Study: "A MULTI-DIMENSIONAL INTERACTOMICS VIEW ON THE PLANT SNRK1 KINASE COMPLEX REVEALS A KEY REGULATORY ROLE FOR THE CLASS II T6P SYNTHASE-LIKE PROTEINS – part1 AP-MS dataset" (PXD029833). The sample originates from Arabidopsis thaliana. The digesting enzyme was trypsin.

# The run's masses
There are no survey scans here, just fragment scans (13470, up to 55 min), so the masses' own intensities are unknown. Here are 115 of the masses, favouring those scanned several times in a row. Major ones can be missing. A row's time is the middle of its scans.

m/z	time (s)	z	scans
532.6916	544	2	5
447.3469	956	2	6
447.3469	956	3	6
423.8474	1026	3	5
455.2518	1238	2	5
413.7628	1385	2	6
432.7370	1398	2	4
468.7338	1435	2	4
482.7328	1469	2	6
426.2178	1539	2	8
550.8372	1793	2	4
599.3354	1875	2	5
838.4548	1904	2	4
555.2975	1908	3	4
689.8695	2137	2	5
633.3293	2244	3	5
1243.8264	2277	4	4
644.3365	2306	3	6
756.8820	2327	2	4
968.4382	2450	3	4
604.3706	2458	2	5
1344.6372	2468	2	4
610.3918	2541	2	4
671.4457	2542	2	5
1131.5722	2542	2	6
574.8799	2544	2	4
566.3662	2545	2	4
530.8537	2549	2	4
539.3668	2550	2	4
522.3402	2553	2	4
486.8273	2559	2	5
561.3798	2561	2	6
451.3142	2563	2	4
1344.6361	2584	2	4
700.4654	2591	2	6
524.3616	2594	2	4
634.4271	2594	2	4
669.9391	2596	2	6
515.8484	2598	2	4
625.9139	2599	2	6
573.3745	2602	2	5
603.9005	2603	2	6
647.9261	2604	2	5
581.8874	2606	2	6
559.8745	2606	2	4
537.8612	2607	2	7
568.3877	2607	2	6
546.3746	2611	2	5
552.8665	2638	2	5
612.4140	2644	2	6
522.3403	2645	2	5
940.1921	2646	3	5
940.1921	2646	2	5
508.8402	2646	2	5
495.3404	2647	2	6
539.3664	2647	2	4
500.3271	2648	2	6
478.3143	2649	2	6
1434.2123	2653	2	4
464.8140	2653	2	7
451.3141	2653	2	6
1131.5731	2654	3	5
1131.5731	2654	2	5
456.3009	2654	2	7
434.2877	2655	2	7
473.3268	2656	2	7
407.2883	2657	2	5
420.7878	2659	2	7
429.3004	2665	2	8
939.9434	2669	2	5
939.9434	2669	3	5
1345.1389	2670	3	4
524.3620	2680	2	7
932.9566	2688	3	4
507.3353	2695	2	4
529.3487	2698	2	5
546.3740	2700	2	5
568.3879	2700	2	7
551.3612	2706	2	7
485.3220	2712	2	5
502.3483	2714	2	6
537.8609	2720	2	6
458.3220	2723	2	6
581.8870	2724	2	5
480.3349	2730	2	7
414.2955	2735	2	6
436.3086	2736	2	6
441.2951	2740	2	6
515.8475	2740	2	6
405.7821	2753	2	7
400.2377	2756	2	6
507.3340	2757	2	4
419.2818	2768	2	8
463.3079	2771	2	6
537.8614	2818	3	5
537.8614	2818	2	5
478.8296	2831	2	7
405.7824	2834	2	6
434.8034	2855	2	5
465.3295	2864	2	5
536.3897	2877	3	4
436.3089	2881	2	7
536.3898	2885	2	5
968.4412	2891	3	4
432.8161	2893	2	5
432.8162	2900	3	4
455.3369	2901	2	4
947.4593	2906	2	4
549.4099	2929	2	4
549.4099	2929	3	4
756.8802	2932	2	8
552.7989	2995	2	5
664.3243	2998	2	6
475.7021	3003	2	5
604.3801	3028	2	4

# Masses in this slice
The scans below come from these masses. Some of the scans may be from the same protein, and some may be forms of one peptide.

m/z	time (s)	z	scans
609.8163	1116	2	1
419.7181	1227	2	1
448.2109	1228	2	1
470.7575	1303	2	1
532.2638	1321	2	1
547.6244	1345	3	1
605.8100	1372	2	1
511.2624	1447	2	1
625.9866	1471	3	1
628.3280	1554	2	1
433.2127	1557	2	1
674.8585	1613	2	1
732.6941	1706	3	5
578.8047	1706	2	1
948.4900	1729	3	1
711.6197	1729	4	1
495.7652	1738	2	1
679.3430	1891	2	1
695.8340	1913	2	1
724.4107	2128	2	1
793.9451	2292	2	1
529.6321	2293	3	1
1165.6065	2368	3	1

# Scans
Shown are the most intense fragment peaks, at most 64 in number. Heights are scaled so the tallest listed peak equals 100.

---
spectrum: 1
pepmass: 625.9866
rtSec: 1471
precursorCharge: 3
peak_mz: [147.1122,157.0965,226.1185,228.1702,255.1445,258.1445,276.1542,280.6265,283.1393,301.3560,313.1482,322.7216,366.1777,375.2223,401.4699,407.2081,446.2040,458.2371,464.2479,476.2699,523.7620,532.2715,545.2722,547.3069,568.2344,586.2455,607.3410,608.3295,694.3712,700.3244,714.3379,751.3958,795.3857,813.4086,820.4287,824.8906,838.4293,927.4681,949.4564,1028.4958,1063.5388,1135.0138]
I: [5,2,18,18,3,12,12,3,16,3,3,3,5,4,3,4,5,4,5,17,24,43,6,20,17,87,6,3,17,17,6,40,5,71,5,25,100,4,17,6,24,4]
Peak identities:
y1 +K	147.1122
y2 +E	276.1542
y3 +V	375.2223
y4 +T	476.2699
y5 +A	547.3069
y6 +F	694.3712
y7 +G	751.3958
y8 +S	838.4293
y10 +PQ	1063.5388
y10++	532.2715
y16++	824.8906
b2 +VK	228.1702
b8	813.4086
b8++	407.2081
y2-H2O	258.1445
y9-NH3	949.4564
y10-NH3++	523.7620
internal PQ	226.1185
internal PGQ	283.1393
internal PQS	313.1482
internal PGQTSD	586.2455
Hits: {"VKPGQTSDPQSGFATVEK": 0.99}
From: SART-1 family protein DOT2 (DOT2, Q9LFE0)

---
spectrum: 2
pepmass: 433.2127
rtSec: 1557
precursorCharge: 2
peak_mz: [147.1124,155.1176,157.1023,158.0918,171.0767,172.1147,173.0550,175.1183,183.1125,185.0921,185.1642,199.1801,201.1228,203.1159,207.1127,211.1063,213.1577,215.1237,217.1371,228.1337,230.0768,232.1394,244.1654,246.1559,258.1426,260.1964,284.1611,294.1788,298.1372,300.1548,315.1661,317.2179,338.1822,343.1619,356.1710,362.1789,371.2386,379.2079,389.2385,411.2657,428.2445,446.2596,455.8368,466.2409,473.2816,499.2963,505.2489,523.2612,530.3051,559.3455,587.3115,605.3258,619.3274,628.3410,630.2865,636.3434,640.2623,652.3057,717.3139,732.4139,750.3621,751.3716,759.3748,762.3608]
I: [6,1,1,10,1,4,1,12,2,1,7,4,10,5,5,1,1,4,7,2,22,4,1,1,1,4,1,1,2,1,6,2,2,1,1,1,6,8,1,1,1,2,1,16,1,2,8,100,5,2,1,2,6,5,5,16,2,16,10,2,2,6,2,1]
Peak identities:
y1 +R	175.1183
y2 +G	232.1394
y3 +F	379.2079
y4 +S	466.2409
y5 +G	523.2612
y6 +L	636.3434
y7 +D	751.3716
b3 +GGD	230.0768
b4 +L	343.1619
y1-NH3	158.0918
y3-NH3	362.1789
y5-H2O	505.2489
a4	315.1661
internal GD	173.0550
internal LGS	258.1426
Hits: {"GGDLGSFGR": 0.99}
From: Peptidyl-prolyl cis-trans isomerase Pin1 (PIN1, Q9SL42)

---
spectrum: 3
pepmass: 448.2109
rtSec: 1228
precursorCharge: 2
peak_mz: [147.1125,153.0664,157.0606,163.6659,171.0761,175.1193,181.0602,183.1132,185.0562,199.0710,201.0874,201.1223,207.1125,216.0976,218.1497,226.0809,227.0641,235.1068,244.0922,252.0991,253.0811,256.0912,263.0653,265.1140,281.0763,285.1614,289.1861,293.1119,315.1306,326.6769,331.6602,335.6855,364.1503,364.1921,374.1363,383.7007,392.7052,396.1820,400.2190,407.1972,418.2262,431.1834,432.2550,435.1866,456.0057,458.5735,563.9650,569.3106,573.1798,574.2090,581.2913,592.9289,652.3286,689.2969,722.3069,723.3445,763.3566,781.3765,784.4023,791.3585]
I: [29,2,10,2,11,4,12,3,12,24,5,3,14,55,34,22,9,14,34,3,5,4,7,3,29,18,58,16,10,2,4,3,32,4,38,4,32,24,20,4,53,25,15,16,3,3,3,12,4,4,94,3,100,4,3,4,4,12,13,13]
Peak identities:
y1 +K	147.1125
y2 +A	218.1497
y3 +A	289.1861
y4 +E	418.2262
y5 +Y	581.2913
y6 +A	652.3286
y7 +E	781.3765
b2 +NE	244.0922
b3 +A	315.1306
y2-NH3	201.1223
y4-H2O	400.2190
y7-H2O	763.3566
b2-H2O	226.0809
b2-NH3	227.0641
a2	216.0976
internal EA	201.0874
internal AY-CO	207.1125
internal AY	235.1068
internal YE	293.1119
internal EAY	364.1503
internal AYEA	435.1866
Hits: {"NEAYEAAK": 0.99}
From: SART-1 family protein DOT2 (DOT2, Q9LFE0)

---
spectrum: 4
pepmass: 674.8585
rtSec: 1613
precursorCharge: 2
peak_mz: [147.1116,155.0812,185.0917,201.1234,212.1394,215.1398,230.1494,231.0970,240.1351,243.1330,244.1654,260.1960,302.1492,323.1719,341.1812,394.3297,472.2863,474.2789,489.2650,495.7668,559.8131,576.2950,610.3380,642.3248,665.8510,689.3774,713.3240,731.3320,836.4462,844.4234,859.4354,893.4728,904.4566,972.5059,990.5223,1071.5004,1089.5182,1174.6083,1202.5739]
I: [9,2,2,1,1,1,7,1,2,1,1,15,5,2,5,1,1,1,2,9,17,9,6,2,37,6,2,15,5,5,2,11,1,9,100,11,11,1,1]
Peak identities:
y1 +K	147.1116
y2 +L	260.1960
y4 +ND	489.2650
y5 +S	576.2950
y6 +L	689.3774
y7 +F	836.4462
y8 +G	893.4728
y9 +P	990.5223
y9++	495.7668
y10++ +K	559.8131
y11++ +T	610.3380
b2 +ET	231.0970
b10	1089.5182
y9-H2O	972.5059
b3-H2O	341.1812
b6-H2O	642.3248
b10-H2O	1071.5004
parent-H2O++	665.8510
internal PG	155.0812
internal LS	201.1234
internal TK-H2O	212.1394
internal TK	230.1494
internal PGF	302.1492
Hits: {"ETKPGFLSNDLK": 0.99}
From: Proline-rich spliceosome-associated (PSP) family protein (At4g21660, A0A1P8B4Y6)

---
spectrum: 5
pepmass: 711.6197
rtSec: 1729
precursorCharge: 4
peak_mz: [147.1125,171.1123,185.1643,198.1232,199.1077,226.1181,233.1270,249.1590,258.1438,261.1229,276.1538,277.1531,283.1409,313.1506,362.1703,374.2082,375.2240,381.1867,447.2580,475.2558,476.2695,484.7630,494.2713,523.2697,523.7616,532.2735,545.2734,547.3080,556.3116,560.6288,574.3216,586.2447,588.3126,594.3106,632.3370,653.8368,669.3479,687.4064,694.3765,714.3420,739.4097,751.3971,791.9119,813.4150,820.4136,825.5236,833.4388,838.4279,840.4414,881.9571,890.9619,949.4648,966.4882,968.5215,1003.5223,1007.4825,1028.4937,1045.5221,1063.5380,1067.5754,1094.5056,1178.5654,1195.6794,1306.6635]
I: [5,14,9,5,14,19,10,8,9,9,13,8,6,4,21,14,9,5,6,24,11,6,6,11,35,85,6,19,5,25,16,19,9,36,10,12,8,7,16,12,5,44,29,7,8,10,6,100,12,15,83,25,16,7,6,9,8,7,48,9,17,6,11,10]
Relative to scan 1, the neutral mass is about 967.51 Da heavier. Recurring here: scan 1's y3, y4, y5, y6, y7, y8, y10 and y10++. Moved by the same mass, divided by the ion's charge: that scan's b2 to 1195.6794 (b11 here), b8++ to 890.9619 (b17++ here).
Peak identities:
y1 +K	147.1125
y2 +E	276.1538
y3 +V	375.2240
y4 +T	476.2695
y5 +A	547.3080
y6 +F	694.3765
y7 +G	751.3971
y8 +S	838.4279
y9 +Q	966.4882
y10 +P	1063.5380
y10++	532.2735
y11 +D	1178.5654
b2 +TP	199.1077
b3 +Y	362.1703
b4 +L	475.2558
b5 +V	574.3216
b6 +L	687.4064
b9 +SGH	968.5215
b9++	484.7630
b11 +VK	1195.6794
b14++ +PGQ	739.4097
b17++ +TSD	890.9619
b17+++	594.3106
b19++ +PQ	1003.5223
b19+++	669.3479
y2-H2O	258.1438
y8-H2O	820.4136
y9-NH3	949.4648
y10-H2O	1045.5221
y10-H2O++	523.2697
y10-NH3++	523.7616
b5-H2O	556.3116
b17-H2O++	881.9571
a2	171.1123
a4	447.2580
internal PQ-CO	198.1232
internal PQ	226.1181
internal PY-CO	233.1270
internal YL-CO	249.1590
internal PY	261.1229
internal YL	277.1531
internal PGQ	283.1409
internal PQS	313.1506
internal PYL	374.2082
internal SGHV	381.1867
internal PGQTSD	586.2447
Hits: {"TPYLVLSGHVKPGQTSDPQSGFATVEK": 0.99}
From: SART-1 family protein DOT2 (DOT2, Q9LFE0)

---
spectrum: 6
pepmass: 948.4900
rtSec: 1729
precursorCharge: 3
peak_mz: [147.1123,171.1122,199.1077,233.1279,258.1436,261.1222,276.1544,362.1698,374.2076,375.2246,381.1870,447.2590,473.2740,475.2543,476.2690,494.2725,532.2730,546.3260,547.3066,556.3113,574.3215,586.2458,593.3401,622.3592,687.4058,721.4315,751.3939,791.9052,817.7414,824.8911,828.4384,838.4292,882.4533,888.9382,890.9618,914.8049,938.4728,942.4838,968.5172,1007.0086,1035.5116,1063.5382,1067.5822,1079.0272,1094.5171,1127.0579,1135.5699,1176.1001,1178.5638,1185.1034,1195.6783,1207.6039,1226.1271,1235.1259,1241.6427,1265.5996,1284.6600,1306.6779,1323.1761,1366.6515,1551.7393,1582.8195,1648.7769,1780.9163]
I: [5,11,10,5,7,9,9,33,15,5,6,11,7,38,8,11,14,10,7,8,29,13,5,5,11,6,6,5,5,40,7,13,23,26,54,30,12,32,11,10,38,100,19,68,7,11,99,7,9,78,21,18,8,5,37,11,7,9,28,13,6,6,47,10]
Same neutral mass as scan 5, in a different charge state and at about the same time. Recurring here: that scan's y3, y4, y5, y7, y8, y10, y10++ and y11.
Peak identities:
y1 +K	147.1123
y2 +E	276.1544
y3 +V	375.2246
y4 +T	476.2690
y5 +A	547.3066
y7 +GF	751.3939
y8 +S	838.4292
y10 +PQ	1063.5382
y10++	532.2730
y11 +D	1178.5638
y12 +S	1265.5996
y13 +T	1366.6515
y16 +PGQ	1648.7769
y16++	824.8911
y17++ +K	888.9382
y18++ +V	938.4728
y19++ +H	1007.0086
y20++ +G	1035.5116
y21++ +S	1079.0272
y22++ +L	1135.5699
y23++ +V	1185.1034
y24++ +L	1241.6427
y25++ +Y	1323.1761
y26+++ +P	914.8049
b2 +TP	199.1077
b3 +Y	362.1698
b4 +L	475.2543
b5 +V	574.3215
b6 +L	687.4058
b9 +SGH	968.5172
b10 +V	1067.5822
b11 +K	1195.6783
b17	1780.9163
b17++	890.9618
b24++	1235.1259
b25++ +V	1284.6600
y2-H2O	258.1436
y22-NH3++	1127.0579
b5-H2O	556.3113
b17-NH3++	882.4533
a2	171.1122
a4	447.2590
a5	546.3260
parent-H2O+++	942.4838
internal PY-CO	233.1279
internal PY	261.1222
internal PYL	374.2076
internal SGHV	381.1870
internal PYLV	473.2740
internal PGQTSD	586.2458
Hits: {"TPYLVLSGHVKPGQTSDPQSGFATVEK": 0.99}
From: SART-1 family protein DOT2 (DOT2, Q9LFE0)

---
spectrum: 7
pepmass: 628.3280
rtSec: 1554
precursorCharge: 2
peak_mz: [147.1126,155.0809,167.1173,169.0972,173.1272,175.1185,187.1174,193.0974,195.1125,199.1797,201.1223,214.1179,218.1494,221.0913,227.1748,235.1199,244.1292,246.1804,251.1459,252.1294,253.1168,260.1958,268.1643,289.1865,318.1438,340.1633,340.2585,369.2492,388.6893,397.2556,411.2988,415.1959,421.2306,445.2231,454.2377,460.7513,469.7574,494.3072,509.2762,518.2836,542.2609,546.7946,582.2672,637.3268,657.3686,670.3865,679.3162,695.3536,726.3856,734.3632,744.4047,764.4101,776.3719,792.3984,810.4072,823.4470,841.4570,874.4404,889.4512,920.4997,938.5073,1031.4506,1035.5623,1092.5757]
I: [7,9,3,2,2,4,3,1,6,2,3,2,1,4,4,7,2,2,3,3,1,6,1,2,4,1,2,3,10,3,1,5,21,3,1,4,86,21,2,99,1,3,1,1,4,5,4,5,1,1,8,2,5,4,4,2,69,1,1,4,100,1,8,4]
Peak identities:
y1 +K	147.1126
y2 +L	260.1958
y3 +H	397.2556
y4 +P	494.3072
y5 +Y	657.3686
y6 +S	744.4047
y7 +P	841.4570
y7++	421.2306
y8 +P	938.5073
y8++	469.7574
y9 +P	1035.5623
y9++	518.2836
y10 +G	1092.5757
y10++	546.7946
b2 +YG	221.0913
b3 +P	318.1438
b4 +P	415.1959
y6-H2O	726.3856
y7-H2O	823.4470
y8-H2O	920.4997
y8-H2O++	460.7513
y9-H2O++	509.2762
a2	193.0974
internal GP	155.0809
internal PP-CO	167.1173
internal PP	195.1125
internal PH	235.1199
internal PPPSY	542.2609
internal PSYPH	582.2672
internal PPSYPH	679.3162
internal PSYPHL	695.3536
Hits: {"YGPPPSYPHLK": 0.99}
From: Proline-rich spliceosome-associated (PSP) family protein (At4g21660, A0A1P8B4Y6)

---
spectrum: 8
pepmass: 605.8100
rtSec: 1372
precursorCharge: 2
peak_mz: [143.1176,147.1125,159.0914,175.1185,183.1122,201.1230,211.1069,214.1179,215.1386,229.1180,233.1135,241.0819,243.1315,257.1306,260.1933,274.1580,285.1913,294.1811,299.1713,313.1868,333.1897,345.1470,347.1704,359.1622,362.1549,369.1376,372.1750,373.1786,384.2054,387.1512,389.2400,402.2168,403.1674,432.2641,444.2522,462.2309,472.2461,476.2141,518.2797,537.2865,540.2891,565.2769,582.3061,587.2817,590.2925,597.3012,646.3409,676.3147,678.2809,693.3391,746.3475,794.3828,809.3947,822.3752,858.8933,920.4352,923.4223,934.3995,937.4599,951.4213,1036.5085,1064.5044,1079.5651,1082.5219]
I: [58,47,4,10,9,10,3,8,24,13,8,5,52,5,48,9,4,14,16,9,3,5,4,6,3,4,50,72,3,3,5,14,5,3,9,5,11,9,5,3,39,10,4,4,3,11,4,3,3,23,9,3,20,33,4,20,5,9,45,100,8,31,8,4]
Peak identities:
y1 +K	147.1125
y2 +L	260.1933
y3 +E	389.2400
y4 +E	518.2797
y5 +Q	646.3409
y6 +Y	809.3947
y7 +Q	937.4599
y8 +K(+14.02)	1079.5651
y8++	540.2891
b2 +MK(+14.02)	274.1580
b3 +Q	402.2168
b4 +Y	565.2769
b5 +Q	693.3391
b5++	347.1704
b6 +E	822.3752
b7 +E	951.4213
b7++	476.2141
b8 +L	1064.5044
y7-NH3	920.4352
b2-NH3	257.1306
b3-H2O	384.2054
b5-NH3	676.3147
b7-NH3	934.3995
a4	537.2865
a6	794.3828
a7	923.4223
a8	1036.5085
parent-NH3++	597.3012
internal EL-CO	215.1386
internal EL	243.1315
internal QEE-H2O	369.1376
internal EEL	372.1750
internal QEE	387.1512
Hits: {"MK(+14.02)QYQEELK": 0.90}
From: SART-1 family protein DOT2 (DOT2, Q9LFE0)

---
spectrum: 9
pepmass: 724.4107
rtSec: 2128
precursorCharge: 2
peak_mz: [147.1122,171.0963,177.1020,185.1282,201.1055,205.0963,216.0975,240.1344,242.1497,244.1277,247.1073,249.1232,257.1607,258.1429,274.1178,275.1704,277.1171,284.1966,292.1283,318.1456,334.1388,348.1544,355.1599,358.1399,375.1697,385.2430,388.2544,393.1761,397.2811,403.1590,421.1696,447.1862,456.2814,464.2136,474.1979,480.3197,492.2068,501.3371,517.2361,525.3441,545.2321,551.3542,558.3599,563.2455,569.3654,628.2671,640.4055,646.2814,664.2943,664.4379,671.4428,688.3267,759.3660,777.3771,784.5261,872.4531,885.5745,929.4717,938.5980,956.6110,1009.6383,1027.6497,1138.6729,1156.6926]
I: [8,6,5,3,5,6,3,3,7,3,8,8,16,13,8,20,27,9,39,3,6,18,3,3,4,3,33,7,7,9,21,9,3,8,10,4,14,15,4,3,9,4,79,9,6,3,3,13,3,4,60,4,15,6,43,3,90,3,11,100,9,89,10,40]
Peak identities:
y1 +K	147.1122
y2 +Q	275.1704
y3 +L	388.2544
y4 +L	501.3371
y5 +G	558.3599
y6 +I	671.4428
y7 +L	784.5261
y8 +T	885.5745
y9 +A	956.6110
y10 +A	1027.6497
y11 +E	1156.6926
b3 +SGF	292.1283
b4 +E	421.1696
b5 +A	492.2068
b6 +A	563.2455
b7 +T	664.2943
b8 +L	777.3771
y2-H2O	257.1607
y2-NH3	258.1429
y9-H2O	938.5980
y10-H2O	1009.6383
y11-H2O	1138.6729
b3-H2O	274.1178
b4-H2O	403.1590
b5-H2O	474.1979
b6-H2O	545.2321
b7-H2O	646.2814
b8-H2O	759.3660
b9-H2O	872.4531
b10-H2O	929.4717
a4	393.1761
a5	464.2136
internal GF-CO	177.1020
internal GF	205.0963
internal LQ	242.1497
internal AAT	244.1277
internal FE-CO	249.1232
internal FE	277.1171
internal LIG	284.1966
internal GFE	334.1388
internal FEA	348.1544
internal TLIG	385.2430
internal LIGL	397.2811
Hits: {"SGFEAATLIGLLQK": 0.99}
From: Clustered mitochondria protein (FMT, F4J5S1)

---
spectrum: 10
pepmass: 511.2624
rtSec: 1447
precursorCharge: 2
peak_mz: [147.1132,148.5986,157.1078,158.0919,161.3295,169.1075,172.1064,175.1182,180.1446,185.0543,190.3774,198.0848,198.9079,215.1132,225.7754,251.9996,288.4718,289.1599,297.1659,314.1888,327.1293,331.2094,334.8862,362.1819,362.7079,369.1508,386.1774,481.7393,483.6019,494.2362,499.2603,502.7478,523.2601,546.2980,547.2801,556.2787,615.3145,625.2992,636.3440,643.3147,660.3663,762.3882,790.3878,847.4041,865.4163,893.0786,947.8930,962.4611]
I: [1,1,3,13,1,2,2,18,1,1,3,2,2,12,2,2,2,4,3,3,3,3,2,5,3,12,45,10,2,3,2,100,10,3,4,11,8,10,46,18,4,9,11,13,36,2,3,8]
Compared with scan 2, the neutral mass is about 156.10 Da heavier. The peaks in common include scan 2's y1, y5 and y6. Moved by the same mass: that scan's b3 to 386.1774 (b4 here), b4 to 499.2603 (b5 here).
Peak identities:
y1 +R	175.1182
y5	523.2601
y6 +L	636.3440
y9 +GGD	865.4163
b4	386.1774
b5 +L	499.2603
b6 +G	556.2787
b7 +S	643.3147
b8 +F	790.3878
b9 +G	847.4041
y1-H2O	157.1078
y1-NH3	158.0919
y2-NH3	215.1132
y3-NH3	362.1819
b4-NH3	369.1508
b7-H2O	625.2992
a7	615.3145
a8	762.3882
parent-NH3++	502.7478
Hits: {"RGGDLGSFGR": 0.99}
From: Peptidyl-prolyl cis-trans isomerase Pin1 (PIN1, Q9SL42)

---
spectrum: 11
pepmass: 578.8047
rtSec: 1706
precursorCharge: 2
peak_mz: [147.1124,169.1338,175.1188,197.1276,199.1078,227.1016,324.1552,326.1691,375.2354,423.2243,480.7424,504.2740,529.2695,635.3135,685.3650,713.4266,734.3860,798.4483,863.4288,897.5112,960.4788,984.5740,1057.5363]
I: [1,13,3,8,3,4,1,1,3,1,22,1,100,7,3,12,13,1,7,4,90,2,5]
Peak identities:
y1 +R	175.1188
y3 +SI	375.2354
y4 +E	504.2740
y5 +M	635.3135
y6 +V	734.3860
y7 +E	863.4288
y8 +P	960.4788
y8++	480.7424
y9 +P	1057.5363
y9++	529.2695
b2 +VP	197.1276
b4 +PE	423.2243
a2	169.1338
internal PE-CO	199.1078
internal PE	227.1016
internal PPE	324.1552
internal PEV	326.1691
Hits: {"VPPEVMESIR": 0.99}
From: Isocitrate dehydrogenase [NAD] regulatory subunit 1, mitochondrial (IDH1, Q8LFC0)

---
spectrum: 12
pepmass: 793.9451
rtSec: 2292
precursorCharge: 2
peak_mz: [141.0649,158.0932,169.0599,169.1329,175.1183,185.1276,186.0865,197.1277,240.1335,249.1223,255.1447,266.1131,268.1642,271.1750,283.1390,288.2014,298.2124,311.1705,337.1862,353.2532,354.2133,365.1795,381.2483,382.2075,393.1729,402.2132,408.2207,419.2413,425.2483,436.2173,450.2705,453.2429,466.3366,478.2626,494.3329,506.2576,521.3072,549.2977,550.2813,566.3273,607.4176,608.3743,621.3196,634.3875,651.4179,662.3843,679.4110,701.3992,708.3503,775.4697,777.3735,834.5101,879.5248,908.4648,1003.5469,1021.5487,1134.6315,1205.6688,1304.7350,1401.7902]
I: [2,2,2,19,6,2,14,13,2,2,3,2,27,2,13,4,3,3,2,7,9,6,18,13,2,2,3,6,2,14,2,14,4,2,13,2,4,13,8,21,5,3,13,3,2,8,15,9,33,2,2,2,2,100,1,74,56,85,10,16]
Peak identities:
y1 +R	175.1183
y2 +L	288.2014
y3 +M	419.2413
y4 +M	550.2813
y5 +A	621.3196
y6 +S	708.3503
y8 +LS	908.4648
y9 +L	1021.5487
y10 +L	1134.6315
y11 +A	1205.6688
y12 +V	1304.7350
y13 +P	1401.7902
y13++	701.3992
b2 +AN	186.0865
b3 +P	283.1390
b4 +V	382.2075
b5 +A	453.2429
b6 +L	566.3273
b7 +L	679.4110
b9 +LS	879.5248
y2-NH3	271.1750
y3-NH3	402.2132
y7-H2O	777.3735
y9-H2O	1003.5469
b2-NH3	169.0599
b3-NH3	266.1131
b4-NH3	365.1795
b5-NH3	436.2173
b6-NH3	549.2977
b7-NH3	662.3843
b8-NH3	775.4697
a2	158.0932
a3	255.1447
a4	354.2133
a5	425.2483
a7	651.4179
internal PV-CO	169.1329
internal AL	185.1276
internal PV	197.1277
internal PVA	268.1642
internal ALL	298.2124
internal NPV	311.1705
internal PVAL	381.2483
internal PVALL	494.3329
internal PVALLL	607.4176
Hits: {"ANPVALLLSSAMMLR": 0.98}
From: Isocitrate dehydrogenase [NAD] regulatory subunit 1, mitochondrial (IDH1, Q8LFC0) (or a close relative)

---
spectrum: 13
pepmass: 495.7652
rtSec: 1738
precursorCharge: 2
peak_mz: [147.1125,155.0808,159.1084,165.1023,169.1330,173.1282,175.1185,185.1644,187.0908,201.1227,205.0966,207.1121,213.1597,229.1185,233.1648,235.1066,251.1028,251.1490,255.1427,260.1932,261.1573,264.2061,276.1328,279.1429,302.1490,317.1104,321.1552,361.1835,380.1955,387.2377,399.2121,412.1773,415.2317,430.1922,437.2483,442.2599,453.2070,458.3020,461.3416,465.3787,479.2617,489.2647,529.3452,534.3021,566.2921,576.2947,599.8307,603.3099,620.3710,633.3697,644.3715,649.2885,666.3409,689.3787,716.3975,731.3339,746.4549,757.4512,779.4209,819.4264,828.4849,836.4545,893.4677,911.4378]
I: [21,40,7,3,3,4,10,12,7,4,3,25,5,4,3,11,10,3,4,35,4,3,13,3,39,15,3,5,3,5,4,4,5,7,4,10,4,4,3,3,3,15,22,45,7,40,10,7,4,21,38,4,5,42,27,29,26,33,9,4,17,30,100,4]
Relative to scan 4, this peptide measures about 358.19 Da lighter. Recurring here: scan 4's y1, y2, y4, y5, y6, y7 and y8. Moved by the same mass: scan 4's b10 to 731.3339 (b7 here).
Peak identities:
y1 +K	147.1125
y2 +L	260.1932
y4 +ND	489.2647
y5 +S	576.2947
y6 +L	689.3787
y7 +F	836.4545
y8 +G	893.4677
b2 +PG	155.0808
b3 +F	302.1490
b4 +L	415.2317
b7 +SND	731.3339
y7-NH3	819.4264
a4	387.2377
internal LS-CO	173.1282
internal LS	201.1227
internal GF	205.0966
internal DL	229.1185
internal FL-CO	233.1648
internal FL	261.1573
internal SND	317.1104
internal LSND	430.1922
Hits: {"PGFLSNDLK": 0.99}
From: Proline-rich spliceosome-associated (PSP) family protein (At4g21660, A0A1P8B4Y6)

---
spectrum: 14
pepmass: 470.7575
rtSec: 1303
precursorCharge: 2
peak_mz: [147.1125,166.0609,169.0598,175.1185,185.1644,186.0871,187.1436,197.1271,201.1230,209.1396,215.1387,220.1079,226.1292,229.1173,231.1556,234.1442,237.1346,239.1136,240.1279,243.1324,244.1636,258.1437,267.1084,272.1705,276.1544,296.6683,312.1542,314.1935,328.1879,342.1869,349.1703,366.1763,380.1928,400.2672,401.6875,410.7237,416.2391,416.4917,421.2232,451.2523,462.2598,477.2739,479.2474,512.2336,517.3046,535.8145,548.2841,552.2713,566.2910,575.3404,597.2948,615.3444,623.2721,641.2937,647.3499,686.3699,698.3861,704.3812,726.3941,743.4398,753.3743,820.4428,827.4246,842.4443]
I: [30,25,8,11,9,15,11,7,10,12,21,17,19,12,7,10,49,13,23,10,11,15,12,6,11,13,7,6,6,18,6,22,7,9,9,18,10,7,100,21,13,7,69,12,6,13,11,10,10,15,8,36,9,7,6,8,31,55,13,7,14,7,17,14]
Peak identities:
y1 +K	147.1125
y2 +E	276.1544
y4 +SV	462.2598
y5 +I	575.3404
y6 +E	704.3812
y7++ +H	421.2232
b2 +VH	237.1346
b3 +E	366.1763
b5 +IS	566.2910
y2-H2O	258.1437
y6-H2O	686.3699
b5-H2O	548.2841
b6-H2O	647.3499
a2	209.1396
internal HEI	380.1928
Hits: {"VHEISVEK": 0.99}
From: Gamma-tubulin complex component 2 (GCP2, Q9C5H9)

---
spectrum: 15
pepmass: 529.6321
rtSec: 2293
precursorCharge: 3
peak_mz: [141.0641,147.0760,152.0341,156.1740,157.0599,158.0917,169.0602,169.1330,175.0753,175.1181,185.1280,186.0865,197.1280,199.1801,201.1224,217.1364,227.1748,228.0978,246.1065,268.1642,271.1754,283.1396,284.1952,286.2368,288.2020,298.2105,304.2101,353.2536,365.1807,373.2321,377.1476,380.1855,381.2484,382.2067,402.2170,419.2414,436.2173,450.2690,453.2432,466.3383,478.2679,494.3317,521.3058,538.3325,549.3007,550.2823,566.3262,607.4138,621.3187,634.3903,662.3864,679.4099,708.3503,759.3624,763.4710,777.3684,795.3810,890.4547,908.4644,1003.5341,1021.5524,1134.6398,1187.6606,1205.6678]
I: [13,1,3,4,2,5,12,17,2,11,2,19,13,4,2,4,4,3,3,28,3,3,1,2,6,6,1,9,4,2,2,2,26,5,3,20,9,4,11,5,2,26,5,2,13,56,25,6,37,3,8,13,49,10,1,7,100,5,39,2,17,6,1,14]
Same neutral mass as scan 12, at another charge and at about the same time. The peaks in common include scan 12's y3, y4, y5, y6, y8, y9, y10 and y11.
Peak identities:
y1 +R	175.1181
y2 +L	288.2020
y3 +M	419.2414
y4 +M	550.2823
y5 +A	621.3187
y6 +S	708.3503
y7 +S	795.3810
y8 +L	908.4644
y9 +L	1021.5524
y10 +L	1134.6398
y11 +A	1205.6678
b2 +AN	186.0865
b3 +P	283.1396
b4 +V	382.2067
b5 +A	453.2432
b6 +L	566.3262
b7 +L	679.4099
y2-NH3	271.1754
y3-NH3	402.2170
y7-H2O	777.3684
y8-H2O	890.4547
y9-H2O	1003.5341
y11-H2O	1187.6606
b2-NH3	169.0602
b4-NH3	365.1807
b5-NH3	436.2173
b6-NH3	549.3007
b7-NH3	662.3864
a2	158.0917
a6	538.3325
internal PV-CO	169.1330
internal AL	185.1280
internal PV	197.1280
internal LL-CO	199.1801
internal LS	201.1224
internal LL	227.1748
internal SSA-H2O	228.0978
internal SSA	246.1065
internal PVA	268.1642
internal VAL	284.1952
internal ALL	298.2105
internal SSAM	377.1476
internal PVAL	381.2484
internal PVALL	494.3317
internal PVALLL	607.4138
Hits: {"ANPVALLLSSAMMLR": 0.99}
From: Isocitrate dehydrogenase [NAD] regulatory subunit 1, mitochondrial (IDH1, Q8LFC0) (or a close relative)

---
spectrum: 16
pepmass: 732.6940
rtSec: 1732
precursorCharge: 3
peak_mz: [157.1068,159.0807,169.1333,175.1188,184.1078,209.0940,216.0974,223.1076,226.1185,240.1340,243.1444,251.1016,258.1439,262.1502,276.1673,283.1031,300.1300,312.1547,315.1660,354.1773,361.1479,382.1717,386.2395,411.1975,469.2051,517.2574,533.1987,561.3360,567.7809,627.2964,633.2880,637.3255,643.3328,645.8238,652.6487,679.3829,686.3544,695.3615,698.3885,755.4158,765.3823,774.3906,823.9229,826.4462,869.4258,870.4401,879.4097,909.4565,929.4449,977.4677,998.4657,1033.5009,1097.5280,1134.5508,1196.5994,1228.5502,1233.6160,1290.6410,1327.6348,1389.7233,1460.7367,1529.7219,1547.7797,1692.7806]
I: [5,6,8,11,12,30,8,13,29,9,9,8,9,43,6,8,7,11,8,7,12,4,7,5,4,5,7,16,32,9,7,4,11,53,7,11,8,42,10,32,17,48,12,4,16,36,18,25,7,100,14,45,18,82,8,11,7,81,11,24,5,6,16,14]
Peak identities:
y1 +R	175.1188
y2 +S	262.1502
y5 +QQN(+0.98)	633.2880
y8 +EHV	998.4657
y9 +V	1097.5280
y10 +V	1196.5994
y15++	879.4097
y17++ +PV	977.4677
b2 +NK	243.1444
b8	869.4258
b12	1327.6348
y1-H2O	157.1068
b2-NH3	226.1185
internal PVD	312.1547
internal PVDLSD	627.2964
Hits: {"NKPVDLSDMVVEHVQQN(+0.98)SR": 0.95}
From: Proline-rich spliceosome-associated (PSP) family protein (At4g21660, A0A1P8B4Y6)

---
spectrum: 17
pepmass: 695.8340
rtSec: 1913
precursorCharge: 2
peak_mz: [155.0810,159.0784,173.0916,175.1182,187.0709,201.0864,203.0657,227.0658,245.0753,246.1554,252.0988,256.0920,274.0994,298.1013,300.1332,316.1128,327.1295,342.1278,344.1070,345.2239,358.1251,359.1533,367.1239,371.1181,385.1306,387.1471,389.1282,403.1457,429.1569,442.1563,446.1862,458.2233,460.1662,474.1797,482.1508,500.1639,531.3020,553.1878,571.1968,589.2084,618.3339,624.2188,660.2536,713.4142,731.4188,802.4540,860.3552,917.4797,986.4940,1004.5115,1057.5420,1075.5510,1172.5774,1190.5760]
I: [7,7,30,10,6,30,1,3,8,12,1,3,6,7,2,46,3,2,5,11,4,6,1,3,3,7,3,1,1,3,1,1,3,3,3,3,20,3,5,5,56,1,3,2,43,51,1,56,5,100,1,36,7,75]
Peak identities:
y1 +R	175.1182
y2 +A	246.1554
y3 +V	345.2239
y4 +W	531.3020
y5 +S	618.3339
y6 +L	731.4188
y7 +A	802.4540
y8 +D	917.4797
y9 +S	1004.5115
y10 +A	1075.5510
y11 +D	1190.5760
b2 +AE	201.0864
b3 +D	316.1128
b4 +A	387.1471
b5 +S	474.1797
b6 +D	589.2084
b9 +ALS	860.3552
y9-H2O	986.4940
y10-H2O	1057.5420
b3-H2O	298.1013
b6-H2O	571.1968
a2	173.0916
a4	359.1533
a5	446.1862
internal DA	187.0709
internal SD	203.0657
internal ED-H2O	227.0658
internal ED	245.0753
internal DASD	389.1282
internal EDAS	403.1457
Hits: {"AEDASDALSWVAR": 0.99}
From: SART-1 family protein DOT2 (DOT2, Q9LFE0)

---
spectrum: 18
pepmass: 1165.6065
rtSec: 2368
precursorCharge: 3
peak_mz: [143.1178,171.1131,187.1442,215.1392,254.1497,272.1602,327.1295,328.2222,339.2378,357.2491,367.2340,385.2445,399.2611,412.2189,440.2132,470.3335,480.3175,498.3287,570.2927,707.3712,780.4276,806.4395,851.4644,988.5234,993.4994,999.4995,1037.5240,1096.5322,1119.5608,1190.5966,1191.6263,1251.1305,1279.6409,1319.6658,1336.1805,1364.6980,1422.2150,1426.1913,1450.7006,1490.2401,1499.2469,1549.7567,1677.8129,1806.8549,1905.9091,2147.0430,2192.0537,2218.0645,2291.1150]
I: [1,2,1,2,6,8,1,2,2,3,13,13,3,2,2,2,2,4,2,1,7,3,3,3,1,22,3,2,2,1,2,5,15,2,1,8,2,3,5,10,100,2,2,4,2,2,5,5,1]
Peak identities:
y4	570.2927
y6 +PI	780.4276
y7 +A	851.4644
y8 +H	988.5234
y9 +M	1119.5608
y10 +A	1190.5966
y12 +ME	1450.7006
y13 +V	1549.7567
y14 +Q	1677.8129
y15 +E	1806.8549
y16 +V	1905.9091
y19 +TNA	2192.0537
y19++	1096.5322
y20 +V	2291.1150
y22++ +PL	1251.1305
y23++ +G	1279.6409
y24++ +I	1336.1805
y25++ +G	1364.6980
y26++ +D	1422.2150
y28++ +PG	1499.2469
b2 +AV	171.1131
b3 +T	272.1602
b4 +L	385.2445
b5 +I	498.3287
y28-H2O++	1490.2401
b3-H2O	254.1497
b4-H2O	367.2340
b5-H2O	480.3175
b9-H2O	806.4395
a2	143.1178
a4	357.2491
a5	470.3335
internal TL-CO	187.1442
internal TL	215.1392
internal PGDG	327.1295
internal TLI	328.2222
internal PGDGI	440.2132
Hits: {"AVTLIPGDGIGPLVTNAVEQVMEAMHAPIFFEK": 0.99}
From: Isocitrate dehydrogenase [NAD] regulatory subunit 1, mitochondrial (IDH1, Q8LFC0)

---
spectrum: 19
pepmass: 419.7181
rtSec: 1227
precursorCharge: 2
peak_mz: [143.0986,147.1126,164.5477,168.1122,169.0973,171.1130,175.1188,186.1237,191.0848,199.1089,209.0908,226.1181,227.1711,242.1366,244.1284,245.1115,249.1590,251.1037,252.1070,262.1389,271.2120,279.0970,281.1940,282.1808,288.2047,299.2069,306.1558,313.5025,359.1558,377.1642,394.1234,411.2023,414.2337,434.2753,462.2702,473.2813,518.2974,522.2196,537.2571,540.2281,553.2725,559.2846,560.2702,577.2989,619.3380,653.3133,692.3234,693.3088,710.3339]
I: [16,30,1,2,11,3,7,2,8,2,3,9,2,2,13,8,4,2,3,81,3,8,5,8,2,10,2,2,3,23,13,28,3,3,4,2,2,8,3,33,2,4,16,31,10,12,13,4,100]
Peak identities:
y1 +K	147.1126
y2 +D	262.1389
y3 +D	377.1642
y4 +Y	540.2281
y5 +I	653.3133
y6 +G	710.3339
b2 +KG	186.1237
b3 +I	299.2069
b4 +Y	462.2702
b5 +D	577.2989
b6 +D	692.3234
y2-H2O	244.1284
y2-NH3	245.1115
y3-H2O	359.1558
y4-H2O	522.2196
y6-NH3	693.3088
b2-H2O	168.1122
b2-NH3	169.0973
b3-H2O	281.1940
b3-NH3	282.1808
b5-H2O	559.2846
b5-NH3	560.2702
a3	271.2120
a4	434.2753
parent-NH3++	411.2023
internal GI	171.1130
internal YD-CO	251.1037
internal YD	279.0970
internal YDD	394.1234
Hits: {"KGIYDDK": 0.99}
From: SART-1 family protein DOT2 (DOT2, Q9LFE0)

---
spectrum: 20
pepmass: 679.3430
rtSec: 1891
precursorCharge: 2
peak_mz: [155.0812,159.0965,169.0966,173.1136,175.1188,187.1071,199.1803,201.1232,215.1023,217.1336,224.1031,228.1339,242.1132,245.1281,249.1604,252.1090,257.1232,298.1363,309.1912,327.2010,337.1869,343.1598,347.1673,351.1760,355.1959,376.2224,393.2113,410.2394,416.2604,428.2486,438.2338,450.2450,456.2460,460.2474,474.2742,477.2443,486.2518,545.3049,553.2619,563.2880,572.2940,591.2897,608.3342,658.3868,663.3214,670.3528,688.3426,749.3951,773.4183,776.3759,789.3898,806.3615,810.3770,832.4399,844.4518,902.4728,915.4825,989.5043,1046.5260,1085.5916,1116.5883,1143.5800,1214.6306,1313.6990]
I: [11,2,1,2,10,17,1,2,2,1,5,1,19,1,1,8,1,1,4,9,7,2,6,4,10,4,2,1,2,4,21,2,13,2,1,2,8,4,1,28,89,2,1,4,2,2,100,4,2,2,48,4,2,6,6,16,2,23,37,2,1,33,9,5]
Peak identities:
y1 +R	175.1188
y3 +GD	347.1673
y4 +L	460.2474
y5 +M	591.2897
y6 +P	688.3426
y7 +T	789.3898
y8 +L	902.4728
y9 +S	989.5043
y10 +G	1046.5260
y11 +P	1143.5800
y11++	572.2940
b2 +DV	215.1023
y9-H2O++	486.2518
y11-H2O++	563.2880
a2	187.1071
internal PG	155.0812
internal SL	201.1232
internal PGS-H2O	224.1031
internal PGS	242.1132
internal PGSL	355.1959
internal PGSLT	456.2460
Hits: {"DVPGSLTPMLGDR": 0.99}
From: SART-1 family protein DOT2 (DOT2, Q9LFE0)

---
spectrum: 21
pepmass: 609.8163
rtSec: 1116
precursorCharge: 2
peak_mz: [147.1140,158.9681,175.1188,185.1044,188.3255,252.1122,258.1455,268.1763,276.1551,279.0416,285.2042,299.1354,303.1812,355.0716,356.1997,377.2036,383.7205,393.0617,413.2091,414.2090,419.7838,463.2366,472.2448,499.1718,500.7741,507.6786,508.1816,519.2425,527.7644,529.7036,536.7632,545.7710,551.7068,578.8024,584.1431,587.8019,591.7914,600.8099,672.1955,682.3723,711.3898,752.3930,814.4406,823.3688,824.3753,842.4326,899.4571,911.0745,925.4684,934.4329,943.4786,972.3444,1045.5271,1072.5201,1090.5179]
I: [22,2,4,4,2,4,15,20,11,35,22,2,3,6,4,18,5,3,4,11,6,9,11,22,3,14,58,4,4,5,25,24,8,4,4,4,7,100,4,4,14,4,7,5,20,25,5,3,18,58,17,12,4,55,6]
Peak identities:
y1 +K	147.1140
y2 +E	276.1551
y3 +T	377.2036
y8	934.4329
y9++ +R	545.7710
b2 +KR	285.2042
b6	711.3898
b6++	356.1997
b7 +M	842.4326
b8 +T	943.4786
b8++	472.2448
b9 +E	1072.5201
b9++	536.7632
y2-H2O	258.1455
b2-NH3	268.1763
b7-NH3++	413.2091
b8-H2O	925.4684
b8-H2O++	463.2366
b9-H2O++	527.7644
a7	814.4406
parent-H2O++	600.8099
internal PSN	299.1354
Hits: {"KRPSNQMTEK": 0.99}
From: Clustered mitochondria protein (FMT, F4J5S1)

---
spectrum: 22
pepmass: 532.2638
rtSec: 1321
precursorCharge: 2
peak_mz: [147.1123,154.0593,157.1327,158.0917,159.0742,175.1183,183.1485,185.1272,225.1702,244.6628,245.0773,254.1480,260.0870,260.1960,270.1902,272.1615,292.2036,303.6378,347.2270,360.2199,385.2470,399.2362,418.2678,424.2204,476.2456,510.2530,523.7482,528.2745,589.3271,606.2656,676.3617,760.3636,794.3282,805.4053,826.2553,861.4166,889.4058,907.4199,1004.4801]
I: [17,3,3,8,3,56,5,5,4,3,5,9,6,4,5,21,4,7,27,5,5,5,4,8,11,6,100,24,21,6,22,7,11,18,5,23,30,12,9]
Peak identities:
y1 +R	175.1183
y6	794.3282
y7 +L	907.4199
b2 +RL	270.1902
b3 +E	399.2362
b4 +E	528.2745
b6 +MT	760.3636
b7 +E	889.4058
y1-NH3	158.0917
a7	861.4166
parent-NH3++	523.7482
Hits: {"RLEEMTER": 0.99}
From: DEAD-box ATP-dependent RNA helicase 21 (RH21, P93008)
Probable co-eluting peptide: SGDESIETAR [z=2] - b3 260.0870, y4 476.2456, y5 589.3271, y6 676.3617, y7 805.4053

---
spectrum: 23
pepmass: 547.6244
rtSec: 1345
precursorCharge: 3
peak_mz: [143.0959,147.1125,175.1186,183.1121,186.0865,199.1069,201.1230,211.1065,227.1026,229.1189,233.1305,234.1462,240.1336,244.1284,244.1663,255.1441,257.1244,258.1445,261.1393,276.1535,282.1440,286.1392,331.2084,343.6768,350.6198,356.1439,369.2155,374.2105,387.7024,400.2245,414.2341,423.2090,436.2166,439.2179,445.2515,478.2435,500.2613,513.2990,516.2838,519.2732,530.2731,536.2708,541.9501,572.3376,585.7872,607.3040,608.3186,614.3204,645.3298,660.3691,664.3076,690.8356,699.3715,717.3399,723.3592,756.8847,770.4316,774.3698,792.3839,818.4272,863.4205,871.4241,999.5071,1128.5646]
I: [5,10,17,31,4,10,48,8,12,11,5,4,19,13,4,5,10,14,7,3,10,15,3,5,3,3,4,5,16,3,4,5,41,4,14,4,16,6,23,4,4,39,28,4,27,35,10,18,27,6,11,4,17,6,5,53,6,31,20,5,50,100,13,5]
Peak identities:
y1 +R	175.1186
y3 +AQ	374.2105
y4 +A	445.2515
y5 +A	516.2838
y6 +E	645.3298
y7 +E	774.3698
y8 +P	871.4241
y8++	436.2166
y9 +K	999.5071
y9++	500.2613
y10 +E	1128.5646
y11++ +V	614.3204
y13++ +GI	699.3715
y14++ +D	756.8847
b2 +KD	244.1284
b4 +GI	414.2341
b5 +V	513.2990
b7 +EK	770.4316
b2-NH3	227.1026
b4-NH3++	199.1069
parent-NH3+++	541.9501
internal EK-H2O	240.1336
internal EK	258.1445
internal DGI	286.1392
internal PEE	356.1439
Hits: {"KDGIVEKPEEAAAQR": 0.99}
From: DEAD-box ATP-dependent RNA helicase 21 (RH21, P93008)
Probable co-eluting peptide: EVAGQAPYEK [z=2] - y1 147.1125, b2 229.1189, y2 276.1535, y3 439.2179, y4 536.2708, y5 607.3040, y7 792.3839, y8 863.4205

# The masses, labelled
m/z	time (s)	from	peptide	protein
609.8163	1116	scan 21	KRPSNQMTEK	FMT
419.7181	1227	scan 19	KGIYDDK	DOT2
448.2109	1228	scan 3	NEAYEAAK	DOT2
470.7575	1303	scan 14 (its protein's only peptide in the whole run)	VHEISVEK	GCP2 (rests on one peptide)
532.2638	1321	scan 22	RLEEMTER	RH21
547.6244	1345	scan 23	KDGIVEKPEEAAAQR	RH21
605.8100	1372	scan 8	MK(+14.02)QYQEELK	DOT2
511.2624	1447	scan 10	RGGDLGSFGR	PIN1
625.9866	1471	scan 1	VKPGQTSDPQSGFATVEK	DOT2
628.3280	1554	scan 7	YGPPPSYPHLK	Proline-rich spliceosome-associated (PSP) family protein (A0A1P8B4Y6)
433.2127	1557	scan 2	GGDLGSFGR	PIN1
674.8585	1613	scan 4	ETKPGFLSNDLK	Proline-rich spliceosome-associated (PSP) family protein (A0A1P8B4Y6)
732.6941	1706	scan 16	NKPVDLSDMVVEHVQQN(+0.98)SR	Proline-rich spliceosome-associated (PSP) family protein (A0A1P8B4Y6)
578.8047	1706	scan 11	VPPEVMESIR	IDH1
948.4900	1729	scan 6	TPYLVLSGHVKPGQTSDPQSGFATVEK	DOT2
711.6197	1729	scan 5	TPYLVLSGHVKPGQTSDPQSGFATVEK	DOT2
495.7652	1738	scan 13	PGFLSNDLK	Proline-rich spliceosome-associated (PSP) family protein (A0A1P8B4Y6)
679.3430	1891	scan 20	DVPGSLTPMLGDR	DOT2
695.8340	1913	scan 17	AEDASDALSWVAR	DOT2
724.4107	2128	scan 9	SGFEAATLIGLLQK	FMT
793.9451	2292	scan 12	ANPVALLLSSAMMLR	IDH1 (or a close relative)
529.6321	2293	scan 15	ANPVALLLSSAMMLR	IDH1 (or a close relative)
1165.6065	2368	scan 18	AVTLIPGDGIGPLVTNAVEQVMEAMHAPIFFEK	IDH1

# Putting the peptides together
- Scans 1, 3, 5, 6, 8, 17, 19 and 20: 7 peptides of SART-1 family protein DOT2 (DOT2, Q9LFE0). These scans cover residues 193-205, 299-306, 309-315, 721-729 and 755-794 of its 820 residues.
- Scans 2 and 10: 2 peptides of Peptidyl-prolyl cis-trans isomerase Pin1 (PIN1, Q9SL42). These scans cover residues 74-83 of its 119 residues.
- Scans 4, 7, 13 and 16: 4 peptides of Proline-rich spliceosome-associated (PSP) family protein (At4g21660, A0A1P8B4Y6). These scans cover residues 400-411, 431-441 and 643-661 of its 678 residues.
- Scans 9 and 21: 2 peptides of Clustered mitochondria protein (FMT, F4J5S1). These scans cover residues 330-343 and 495-504 of its 1407 residues.
- Scans 11, 12, 15 and 18: 3 peptides of Isocitrate dehydrogenase [NAD] regulatory subunit 1, mitochondrial (IDH1, Q8LFC0). These scans cover residues 39-71, 81-90 and 306-320 of its 367 residues. 1 of the peptides could also come from a close relative.
- Scans 22 and 23: 2 peptides of DEAD-box ATP-dependent RNA helicase 21 (RH21, P93008). These scans cover residues 245-259 and 283-290 of its 733 residues.